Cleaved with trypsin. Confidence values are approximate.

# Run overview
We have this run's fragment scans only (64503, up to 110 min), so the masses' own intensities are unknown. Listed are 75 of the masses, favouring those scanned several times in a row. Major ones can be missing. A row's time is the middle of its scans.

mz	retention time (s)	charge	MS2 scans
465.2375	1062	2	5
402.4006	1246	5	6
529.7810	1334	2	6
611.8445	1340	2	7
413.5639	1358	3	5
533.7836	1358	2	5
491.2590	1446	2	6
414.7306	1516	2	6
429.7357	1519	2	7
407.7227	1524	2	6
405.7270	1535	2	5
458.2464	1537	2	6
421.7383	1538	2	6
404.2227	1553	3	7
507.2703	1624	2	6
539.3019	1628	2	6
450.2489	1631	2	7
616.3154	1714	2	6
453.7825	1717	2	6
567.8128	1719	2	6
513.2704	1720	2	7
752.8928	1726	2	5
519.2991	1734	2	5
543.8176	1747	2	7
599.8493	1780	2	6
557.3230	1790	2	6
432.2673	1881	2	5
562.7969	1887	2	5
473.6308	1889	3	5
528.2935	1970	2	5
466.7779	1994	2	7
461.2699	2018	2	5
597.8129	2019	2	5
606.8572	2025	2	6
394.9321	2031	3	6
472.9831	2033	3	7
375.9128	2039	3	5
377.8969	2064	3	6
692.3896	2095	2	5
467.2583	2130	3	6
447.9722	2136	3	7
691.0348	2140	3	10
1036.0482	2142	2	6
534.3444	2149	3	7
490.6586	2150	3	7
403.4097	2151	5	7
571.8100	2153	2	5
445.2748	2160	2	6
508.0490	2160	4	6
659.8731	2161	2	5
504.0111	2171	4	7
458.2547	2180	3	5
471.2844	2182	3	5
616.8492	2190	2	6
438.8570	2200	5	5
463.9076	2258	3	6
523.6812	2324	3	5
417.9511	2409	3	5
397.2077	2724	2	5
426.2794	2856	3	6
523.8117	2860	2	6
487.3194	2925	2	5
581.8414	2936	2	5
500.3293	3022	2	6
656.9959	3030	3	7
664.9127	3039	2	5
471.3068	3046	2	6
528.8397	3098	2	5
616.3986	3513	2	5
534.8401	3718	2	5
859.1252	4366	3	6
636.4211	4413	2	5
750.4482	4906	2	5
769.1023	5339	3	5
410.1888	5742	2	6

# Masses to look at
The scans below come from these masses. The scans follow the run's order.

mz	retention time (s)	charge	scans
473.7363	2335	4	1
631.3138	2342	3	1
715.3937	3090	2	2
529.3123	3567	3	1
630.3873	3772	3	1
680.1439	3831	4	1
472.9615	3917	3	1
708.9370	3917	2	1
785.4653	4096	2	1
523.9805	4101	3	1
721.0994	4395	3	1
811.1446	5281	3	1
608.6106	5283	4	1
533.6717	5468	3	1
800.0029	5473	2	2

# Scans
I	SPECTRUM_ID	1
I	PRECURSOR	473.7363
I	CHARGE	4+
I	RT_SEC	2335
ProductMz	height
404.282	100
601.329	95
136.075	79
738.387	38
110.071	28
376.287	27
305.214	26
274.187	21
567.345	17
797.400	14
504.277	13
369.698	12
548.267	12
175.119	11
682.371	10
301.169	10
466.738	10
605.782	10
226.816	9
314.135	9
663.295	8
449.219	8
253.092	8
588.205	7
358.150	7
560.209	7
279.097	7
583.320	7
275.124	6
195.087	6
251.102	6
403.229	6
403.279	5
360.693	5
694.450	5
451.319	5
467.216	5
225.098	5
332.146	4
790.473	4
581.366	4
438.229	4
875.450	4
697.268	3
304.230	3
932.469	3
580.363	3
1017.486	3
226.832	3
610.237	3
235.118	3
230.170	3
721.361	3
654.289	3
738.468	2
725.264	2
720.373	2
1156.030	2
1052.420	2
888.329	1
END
Peptide call: [TMTpro]-VYDDYGHHPTEVR [confident]
Fragment ions: 404.28 [b1] | 601.33 [y5] | 136.08 [imm Y] | 738.39 [y6] | 110.07 [imm H] | 376.29 [a1] | 305.21 [intact tag] | 274.19 [y2] | 567.35 [b2] | 797.40 [b4] | 504.28 [y4] | 369.70 [y6^2+] | 548.27 [y9^2+] | 175.12 [y1] | 682.37 [b3] | 301.17 [y5^2+] | 466.74 [y8^2+] | 605.78 [y10^2+] | 663.30 [y11^2+] | 358.15 [internal-YGH] | 279.10 [internal-YD] | 583.32 [y5-H2O] | 275.12 [internal-HH] | 195.09 [internal-GH] | 251.10 [internal-YD-CO] | 403.23 [y3] | 360.69 [y6-H2O^2+] | 332.15 [internal-GHH] | 438.23 [y7^2+] | 875.45 [y7] | 932.47 [y8] | 1017.49 [b6] | 235.12 [internal-HP] | 721.36 [y6-NH3] | 654.29 [y11-H2O^2+] | 720.37 [y6-H2O]

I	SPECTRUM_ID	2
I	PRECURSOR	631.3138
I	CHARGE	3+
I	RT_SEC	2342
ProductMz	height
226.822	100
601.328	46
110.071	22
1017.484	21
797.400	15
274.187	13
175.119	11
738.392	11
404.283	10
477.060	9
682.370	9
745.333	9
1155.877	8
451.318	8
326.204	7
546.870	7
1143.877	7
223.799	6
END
The same neutral mass as scan 1, in a different charge state and at about the same time. The peaks in common include scan 1's b1, b3, b4, b6, y1, y2, y5 and y6.
Peptide call: [TMTpro]-VYDDYGHHPTEVR [confident]
Fragment ions: 601.33 [y5] | 110.07 [imm H] | 1017.48 [b6] | 797.40 [b4] | 274.19 [y2] | 175.12 [y1] | 738.39 [y6] | 404.28 [b1] | 682.37 [b3]

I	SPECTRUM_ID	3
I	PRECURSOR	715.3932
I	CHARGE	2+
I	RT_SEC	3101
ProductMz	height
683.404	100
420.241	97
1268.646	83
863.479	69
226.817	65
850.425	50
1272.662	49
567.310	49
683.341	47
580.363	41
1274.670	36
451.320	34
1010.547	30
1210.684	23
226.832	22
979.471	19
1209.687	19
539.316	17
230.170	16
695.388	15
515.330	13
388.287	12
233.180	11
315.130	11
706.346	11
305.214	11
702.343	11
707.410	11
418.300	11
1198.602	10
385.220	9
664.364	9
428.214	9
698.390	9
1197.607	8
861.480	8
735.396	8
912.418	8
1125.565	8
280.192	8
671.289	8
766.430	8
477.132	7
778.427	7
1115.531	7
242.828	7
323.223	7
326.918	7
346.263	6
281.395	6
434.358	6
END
Peptide call: [TMTpro]-DFPADEK[TMTpro] [confident]
Fragment ions: 420.24 [b1] | 863.48 [y5] | 850.43 [b5] | 567.31 [b2] | 580.36 [y2] | 451.32 [y1] | 1010.55 [y6] | 979.47 [b6] | 539.32 [a2] | 695.39 [y3] | 305.21 [intact tag] | 707.41 [a4] | 664.36 [b3] | 735.40 [b4] | 766.43 [y4]

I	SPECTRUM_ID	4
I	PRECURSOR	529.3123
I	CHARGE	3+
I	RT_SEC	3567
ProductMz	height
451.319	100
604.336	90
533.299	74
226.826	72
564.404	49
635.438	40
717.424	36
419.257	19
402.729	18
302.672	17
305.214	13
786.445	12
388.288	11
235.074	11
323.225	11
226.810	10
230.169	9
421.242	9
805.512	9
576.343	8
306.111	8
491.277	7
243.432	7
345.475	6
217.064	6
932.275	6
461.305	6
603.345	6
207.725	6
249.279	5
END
Peptide call: [TMTpro]-NNALSM[Oxidation]ALK[TMTpro] [confident]
Fragment ions: 451.32 [y1] | 604.34 [b3] | 533.30 [b2] | 564.40 [y2] | 635.44 [y3] | 717.42 [b4] | 419.26 [b1] | 305.21 [intact tag] | 786.45 [b5-H2O] | 235.07 [internal-SM[Oxidation]] | 805.51 [y5-CH4SO] | 576.34 [a3] | 306.11 [internal-SM[Oxidation]A] | 217.06 [internal-SM[Oxidation]-H2O]

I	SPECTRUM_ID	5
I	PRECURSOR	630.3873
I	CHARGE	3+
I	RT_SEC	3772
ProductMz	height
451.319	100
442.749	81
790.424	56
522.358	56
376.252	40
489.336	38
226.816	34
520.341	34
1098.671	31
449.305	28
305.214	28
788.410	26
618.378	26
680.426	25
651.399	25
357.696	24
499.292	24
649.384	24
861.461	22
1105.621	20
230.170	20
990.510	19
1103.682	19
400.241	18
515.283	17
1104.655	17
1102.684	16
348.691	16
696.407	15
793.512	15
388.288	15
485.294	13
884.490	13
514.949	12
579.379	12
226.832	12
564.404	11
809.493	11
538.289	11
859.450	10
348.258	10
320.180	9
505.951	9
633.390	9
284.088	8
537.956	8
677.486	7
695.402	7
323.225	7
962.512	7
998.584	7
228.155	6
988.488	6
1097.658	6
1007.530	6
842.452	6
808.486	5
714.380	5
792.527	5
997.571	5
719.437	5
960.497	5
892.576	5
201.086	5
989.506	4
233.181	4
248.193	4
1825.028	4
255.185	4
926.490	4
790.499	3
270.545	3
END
Peptide call: [TMTpro]-HGGTGLGLVITQK[TMTpro] [confident]
Fragment ions: 451.32 [y1] | 442.75 [b7^2+] | 305.21 [intact tag] | 680.43 [y3] | 357.70 [b5^2+] | 499.29 [b2] | 348.69 [b5-H2O^2+] | 793.51 [y4] | 884.49 [b7] | 579.38 [y2] | 320.18 [b4-H2O^2+] | 714.38 [b5] | 997.57 [b8] | 892.58 [y5]

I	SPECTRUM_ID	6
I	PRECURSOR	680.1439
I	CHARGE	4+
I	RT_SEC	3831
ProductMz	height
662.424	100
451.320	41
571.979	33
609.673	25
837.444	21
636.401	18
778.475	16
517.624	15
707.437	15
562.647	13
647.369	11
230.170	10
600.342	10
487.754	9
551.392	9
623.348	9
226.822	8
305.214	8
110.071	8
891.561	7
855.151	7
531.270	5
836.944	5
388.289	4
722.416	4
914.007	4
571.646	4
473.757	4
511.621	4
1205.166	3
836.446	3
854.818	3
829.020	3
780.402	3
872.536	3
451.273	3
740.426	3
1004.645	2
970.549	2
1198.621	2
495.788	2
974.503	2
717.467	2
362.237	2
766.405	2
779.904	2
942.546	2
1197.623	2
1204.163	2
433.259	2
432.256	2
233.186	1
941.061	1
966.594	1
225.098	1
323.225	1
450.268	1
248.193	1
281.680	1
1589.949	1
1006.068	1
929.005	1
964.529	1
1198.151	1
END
Peptide call: [TMTpro]-GFNVDHSGK[TMTpro]YLIAAGQK[TMTpro] [confident]
Fragment ions: 451.32 [y1] | 571.98 [b10^3+] | 609.67 [b11^3+] | 837.44 [b5] | 636.40 [y3] | 778.48 [y5] | 517.62 [b9^3+] | 707.44 [y4] | 647.37 [b12^3+] | 487.75 [b6^2+] | 623.35 [b3] | 305.21 [intact tag] | 110.07 [imm H] | 891.56 [y6] | 531.27 [b7^2+] | 722.42 [b4] | 914.01 [b11^2+] | 829.02 [y10^2+] | 872.54 [y11^2+] | 740.43 [internal-SGK[TMTpro]Y] | 1004.65 [y7] | 970.55 [b12^2+] | 974.50 [b6] | 362.24 [b1] | 941.06 [y12^2+] | 225.10 [internal-HS] | 281.68 [y2-NH3^2+] | 1006.07 [b13^2+]

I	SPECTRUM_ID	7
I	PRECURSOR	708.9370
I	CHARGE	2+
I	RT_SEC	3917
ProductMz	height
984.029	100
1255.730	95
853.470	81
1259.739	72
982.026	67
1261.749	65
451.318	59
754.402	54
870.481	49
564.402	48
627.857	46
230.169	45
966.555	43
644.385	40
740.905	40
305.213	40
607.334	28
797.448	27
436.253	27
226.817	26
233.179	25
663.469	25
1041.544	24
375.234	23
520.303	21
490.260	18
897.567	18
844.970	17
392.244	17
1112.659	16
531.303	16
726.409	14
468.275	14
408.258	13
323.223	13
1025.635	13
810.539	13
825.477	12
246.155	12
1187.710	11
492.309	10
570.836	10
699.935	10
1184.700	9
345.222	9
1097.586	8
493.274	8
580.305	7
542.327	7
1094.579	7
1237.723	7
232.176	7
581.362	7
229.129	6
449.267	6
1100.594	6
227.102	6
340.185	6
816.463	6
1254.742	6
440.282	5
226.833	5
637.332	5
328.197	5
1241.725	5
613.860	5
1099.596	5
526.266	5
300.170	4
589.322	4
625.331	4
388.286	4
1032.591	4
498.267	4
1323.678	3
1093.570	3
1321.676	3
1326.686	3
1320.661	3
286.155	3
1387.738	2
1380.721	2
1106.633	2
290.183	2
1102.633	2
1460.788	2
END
Peptide call: [TMTpro]-SGASFVLK[TMTpro] [confident]
Fragment ions: 853.47 [b6] | 451.32 [y1] | 754.40 [b5] | 564.40 [y2] | 966.56 [b7] | 305.21 [intact tag] | 607.33 [b4] | 663.47 [y3] | 520.30 [b3] | 897.57 [y5] | 392.24 [b1] | 726.41 [a5] | 1025.64 [y7] | 810.54 [y4] | 825.48 [a6] | 492.31 [a3] | 699.94 [precursor-H2O^2+] | 449.27 [b2] | 440.28 [y5-H2O^2+] | 589.32 [b4-H2O]

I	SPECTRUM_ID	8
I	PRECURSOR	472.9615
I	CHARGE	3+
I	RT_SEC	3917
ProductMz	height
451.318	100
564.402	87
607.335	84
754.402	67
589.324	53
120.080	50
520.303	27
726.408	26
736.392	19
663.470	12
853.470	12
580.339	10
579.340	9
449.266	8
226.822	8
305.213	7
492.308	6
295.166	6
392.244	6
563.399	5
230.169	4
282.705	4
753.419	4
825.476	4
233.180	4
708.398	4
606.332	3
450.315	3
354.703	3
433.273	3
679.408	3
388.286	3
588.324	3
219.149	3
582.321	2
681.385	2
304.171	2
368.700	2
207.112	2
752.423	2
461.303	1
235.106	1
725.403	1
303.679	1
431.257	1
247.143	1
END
Same neutral mass as scan 7, in a different charge state and at about the same time. Shared peaks include that scan's b2, b3, b4, b5, b6, y1, y2 and y3.
Peptide call: [TMTpro]-SGASFVLK[TMTpro] [confident]
Fragment ions: 451.32 [y1] | 564.40 [y2] | 607.34 [b4] | 754.40 [b5] | 589.32 [b4-H2O] | 120.08 [imm F] | 520.30 [b3] | 726.41 [a5] | 736.39 [b5-H2O] | 663.47 [y3] | 853.47 [b6] | 579.34 [a4] | 449.27 [b2] | 305.21 [intact tag] | 492.31 [a3] | 392.24 [b1] | 282.71 [y2^2+] | 825.48 [a6] | 219.15 [internal-FV-CO] | 207.11 [internal-SF-CO] | 235.11 [internal-SF] | 431.26 [b2-H2O] | 247.14 [internal-FV]

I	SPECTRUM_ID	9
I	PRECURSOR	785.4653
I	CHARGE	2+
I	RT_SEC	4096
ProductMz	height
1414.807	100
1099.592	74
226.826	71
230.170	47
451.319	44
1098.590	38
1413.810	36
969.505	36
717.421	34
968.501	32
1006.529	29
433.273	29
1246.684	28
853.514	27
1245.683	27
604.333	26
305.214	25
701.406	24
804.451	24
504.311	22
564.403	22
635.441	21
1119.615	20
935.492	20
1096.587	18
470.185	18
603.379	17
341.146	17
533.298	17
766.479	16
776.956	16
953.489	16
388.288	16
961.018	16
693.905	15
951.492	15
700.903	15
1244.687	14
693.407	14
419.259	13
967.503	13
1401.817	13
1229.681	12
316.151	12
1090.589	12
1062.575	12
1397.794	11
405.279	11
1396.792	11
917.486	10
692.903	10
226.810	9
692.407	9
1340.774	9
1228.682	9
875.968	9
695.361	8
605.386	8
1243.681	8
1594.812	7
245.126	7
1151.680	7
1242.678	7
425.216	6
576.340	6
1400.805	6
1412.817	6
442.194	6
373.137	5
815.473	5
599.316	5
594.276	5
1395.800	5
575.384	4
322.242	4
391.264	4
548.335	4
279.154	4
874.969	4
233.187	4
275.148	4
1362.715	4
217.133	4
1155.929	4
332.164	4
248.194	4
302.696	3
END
Against scan 4, this peptide measures about 16.00 Da lighter. Recurring here: scan 4's b1, b2, b3, b4, y1, y2 and y3.
Peptide call: [TMTpro]-NNALSMALK[TMTpro] [confident]
Fragment ions: 451.32 [y1] | 717.42 [b4] | 1006.53 [b7] | 853.51 [y5] | 604.33 [b3] | 305.21 [intact tag] | 804.45 [b5] | 564.40 [y2] | 635.44 [y3] | 1119.62 [b8] | 935.49 [b6] | 533.30 [b2] | 766.48 [y4] | 776.96 [precursor-NH3^2+] | 419.26 [b1] | 917.49 [b6-H2O] | 1151.68 [y8] | 576.34 [y8^2+] | 391.26 [a1] | 332.16 [internal-LSM]

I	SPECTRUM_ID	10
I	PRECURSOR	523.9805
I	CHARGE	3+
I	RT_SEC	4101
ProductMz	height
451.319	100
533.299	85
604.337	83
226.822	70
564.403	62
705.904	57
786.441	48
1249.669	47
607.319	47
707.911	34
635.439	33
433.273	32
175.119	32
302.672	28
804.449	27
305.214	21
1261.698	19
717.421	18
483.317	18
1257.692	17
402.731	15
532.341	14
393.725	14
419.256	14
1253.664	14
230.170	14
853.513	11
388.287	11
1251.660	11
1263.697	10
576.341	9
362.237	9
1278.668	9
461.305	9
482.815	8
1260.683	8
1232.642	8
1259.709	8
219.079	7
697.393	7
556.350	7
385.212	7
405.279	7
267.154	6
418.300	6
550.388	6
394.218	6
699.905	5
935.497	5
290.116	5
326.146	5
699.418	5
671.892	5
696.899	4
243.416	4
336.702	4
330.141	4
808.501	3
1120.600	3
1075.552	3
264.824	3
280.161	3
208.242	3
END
The same neutral mass as scan 9, in a different charge state and at about the same time. Shared peaks include scan 9's b4, b5, b6, y1, y2, y3, y5 and y8^2+.
Peptide call: [TMTpro]-NNALSMALK[TMTpro] [confident]
Fragment ions: 451.32 [y1] | 533.30 [b2] | 604.34 [b3] | 564.40 [y2] | 786.44 [b5-H2O] | 635.44 [y3] | 804.45 [b5] | 305.21 [intact tag] | 717.42 [b4] | 419.26 [b1] | 853.51 [y5] | 576.34 [y8^2+] | 219.08 [internal-SM] | 935.50 [b6] | 290.12 [internal-SMA]

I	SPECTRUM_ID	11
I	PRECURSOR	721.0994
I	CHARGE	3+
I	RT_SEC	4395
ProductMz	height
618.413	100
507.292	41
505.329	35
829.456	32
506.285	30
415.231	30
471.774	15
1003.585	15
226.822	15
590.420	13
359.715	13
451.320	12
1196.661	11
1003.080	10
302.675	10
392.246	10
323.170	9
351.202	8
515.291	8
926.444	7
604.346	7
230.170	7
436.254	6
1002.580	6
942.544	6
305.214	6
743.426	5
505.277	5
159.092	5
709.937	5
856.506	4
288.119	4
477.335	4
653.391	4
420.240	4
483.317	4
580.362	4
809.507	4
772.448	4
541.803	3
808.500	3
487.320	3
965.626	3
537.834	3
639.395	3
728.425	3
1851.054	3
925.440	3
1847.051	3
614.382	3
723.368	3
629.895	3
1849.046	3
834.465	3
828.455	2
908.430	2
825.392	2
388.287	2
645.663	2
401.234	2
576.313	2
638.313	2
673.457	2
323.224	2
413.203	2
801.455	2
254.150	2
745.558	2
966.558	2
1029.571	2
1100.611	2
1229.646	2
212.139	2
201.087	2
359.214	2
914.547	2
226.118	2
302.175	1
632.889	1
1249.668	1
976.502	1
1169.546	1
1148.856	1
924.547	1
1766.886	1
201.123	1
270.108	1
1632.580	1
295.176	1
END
Peptide call: [TMTpro]-DLK[TMTpro]PGWLYEK[TMTpro] [confident]
Fragment ions: 505.33 [a2] | 451.32 [y1] | 1196.66 [y7] | 392.25 [a1] | 305.21 [intact tag] | 743.43 [y3] | 159.09 [imm W] | 709.94 [b7^2+] | 856.51 [y4] | 653.39 [b6^2+] | 420.24 [b1] | 483.32 [b3^2+] | 580.36 [y2] | 965.63 [b3]

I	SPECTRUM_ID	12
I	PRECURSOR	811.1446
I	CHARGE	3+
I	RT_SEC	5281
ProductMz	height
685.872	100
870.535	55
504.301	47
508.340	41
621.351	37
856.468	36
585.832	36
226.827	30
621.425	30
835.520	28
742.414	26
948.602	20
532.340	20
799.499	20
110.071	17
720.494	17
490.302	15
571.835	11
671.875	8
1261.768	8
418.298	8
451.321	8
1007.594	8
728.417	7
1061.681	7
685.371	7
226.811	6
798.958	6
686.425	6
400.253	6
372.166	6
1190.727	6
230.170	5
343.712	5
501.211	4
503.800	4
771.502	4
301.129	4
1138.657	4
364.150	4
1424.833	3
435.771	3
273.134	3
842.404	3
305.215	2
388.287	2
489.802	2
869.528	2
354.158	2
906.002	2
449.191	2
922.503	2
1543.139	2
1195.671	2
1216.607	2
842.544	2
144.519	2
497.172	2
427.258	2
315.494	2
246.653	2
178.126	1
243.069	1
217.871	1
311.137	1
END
Peptide call: [TMTpro]-INPGLAHYAEIIDVLGK[TMTpro] [confident]
Fragment ions: 685.87 [b10^2+] | 870.54 [b6] | 504.30 [b7^2+] | 508.34 [y2] | 621.35 [b9^2+] | 856.47 [b13^2+] | 585.83 [b8^2+] | 621.43 [y3] | 835.52 [y5] | 742.41 [b11^2+] | 948.60 [y6] | 532.34 [b2] | 799.50 [b5] | 110.07 [imm H] | 720.49 [y4] | 1261.77 [y9] | 418.30 [b1] | 451.32 [y1] | 1007.59 [b7] | 1061.68 [y7] | 798.96 [b12^2+] | 372.17 [internal-AHY] | 1190.73 [y8] | 501.21 [internal-HYAE] | 771.50 [a5] | 301.13 [internal-HY] | 364.15 [internal-YAE] | 1424.83 [y10] | 273.13 [internal-HY-CO] | 305.22 [intact tag] | 906.00 [b14^2+] | 842.54 [a6]

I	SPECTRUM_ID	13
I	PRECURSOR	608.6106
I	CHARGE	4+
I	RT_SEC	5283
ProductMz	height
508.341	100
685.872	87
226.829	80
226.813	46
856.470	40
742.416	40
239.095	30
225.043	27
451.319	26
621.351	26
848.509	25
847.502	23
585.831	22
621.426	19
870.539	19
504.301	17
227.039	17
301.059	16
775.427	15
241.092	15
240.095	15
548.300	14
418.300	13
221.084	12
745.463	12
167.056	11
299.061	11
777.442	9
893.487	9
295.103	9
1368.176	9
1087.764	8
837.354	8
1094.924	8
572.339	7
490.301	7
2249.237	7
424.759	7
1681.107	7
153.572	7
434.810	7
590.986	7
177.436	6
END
The same neutral mass as scan 12, in a different charge state and at about the same time. The peaks in common include that scan's b8^2+, b9^2+, b10^2+, b11^2+, b13^2+, y1, y2 and y3.
Peptide call: [TMTpro]-INPGLAHYAEIIDVLGK[TMTpro] [confident]
Fragment ions: 508.34 [y2] | 685.87 [b10^2+] | 856.47 [b13^2+] | 742.42 [b11^2+] | 451.32 [y1] | 621.35 [b9^2+] | 585.83 [b8^2+] | 621.43 [y3] | 870.54 [b6] | 504.30 [b7^2+] | 418.30 [b1]

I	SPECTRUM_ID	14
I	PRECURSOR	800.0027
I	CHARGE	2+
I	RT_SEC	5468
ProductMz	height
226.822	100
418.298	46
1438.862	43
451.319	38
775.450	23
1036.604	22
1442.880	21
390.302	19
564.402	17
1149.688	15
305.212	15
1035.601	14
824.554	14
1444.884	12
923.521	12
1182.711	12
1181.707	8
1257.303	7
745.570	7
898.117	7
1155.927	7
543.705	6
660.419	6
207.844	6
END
Peptide call: [TMTpro]-IIEDFLLK[TMTpro] [confident]
Fragment ions: 418.30 [b1] | 451.32 [y1] | 775.45 [b4] | 390.30 [a1] | 564.40 [y2] | 305.21 [intact tag] | 1035.60 [b6] | 824.55 [y4] | 1182.71 [y7 13C] | 1181.71 [y7] | 660.42 [b3]

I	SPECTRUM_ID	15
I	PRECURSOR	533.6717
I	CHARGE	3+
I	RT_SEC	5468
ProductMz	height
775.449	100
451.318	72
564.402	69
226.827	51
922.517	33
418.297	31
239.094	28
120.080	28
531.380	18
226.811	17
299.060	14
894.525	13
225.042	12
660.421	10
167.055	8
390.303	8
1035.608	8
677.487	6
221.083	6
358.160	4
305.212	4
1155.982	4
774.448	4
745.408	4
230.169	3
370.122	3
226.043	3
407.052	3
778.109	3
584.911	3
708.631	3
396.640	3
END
The same neutral mass as scan 14, at another charge and at about the same time. Shared peaks include that scan's b1, b3, b4, b6, y1 and y2.
Peptide call: [TMTpro]-IIEDFLLK[TMTpro] [confident]
Fragment ions: 775.45 [b4] | 451.32 [y1] | 564.40 [y2] | 922.52 [b5] | 418.30 [b1] | 120.08 [imm F] | 531.38 [b2] | 894.53 [a5] | 660.42 [b3] | 390.30 [a1] | 1035.61 [b6] | 677.49 [y3] | 358.16 [internal-IED] | 305.21 [intact tag]

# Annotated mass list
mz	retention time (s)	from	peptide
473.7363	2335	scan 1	[TMTpro]-VYDDYGHHPTEVR
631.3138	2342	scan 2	[TMTpro]-VYDDYGHHPTEVR
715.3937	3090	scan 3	[TMTpro]-DFPADEK[TMTpro]
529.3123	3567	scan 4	[TMTpro]-NNALSM[Oxidation]ALK[TMTpro]
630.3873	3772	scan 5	[TMTpro]-HGGTGLGLVITQK[TMTpro]
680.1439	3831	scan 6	[TMTpro]-GFNVDHSGK[TMTpro]YLIAAGQK[TMTpro]
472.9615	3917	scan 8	[TMTpro]-SGASFVLK[TMTpro]
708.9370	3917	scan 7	[TMTpro]-SGASFVLK[TMTpro]
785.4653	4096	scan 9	[TMTpro]-NNALSMALK[TMTpro]
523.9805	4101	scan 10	[TMTpro]-NNALSMALK[TMTpro]
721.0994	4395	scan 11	[TMTpro]-DLK[TMTpro]PGWLYEK[TMTpro]
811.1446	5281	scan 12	[TMTpro]-INPGLAHYAEIIDVLGK[TMTpro]
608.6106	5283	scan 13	[TMTpro]-INPGLAHYAEIIDVLGK[TMTpro]
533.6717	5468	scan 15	[TMTpro]-IIEDFLLK[TMTpro]
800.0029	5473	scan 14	[TMTpro]-IIEDFLLK[TMTpro]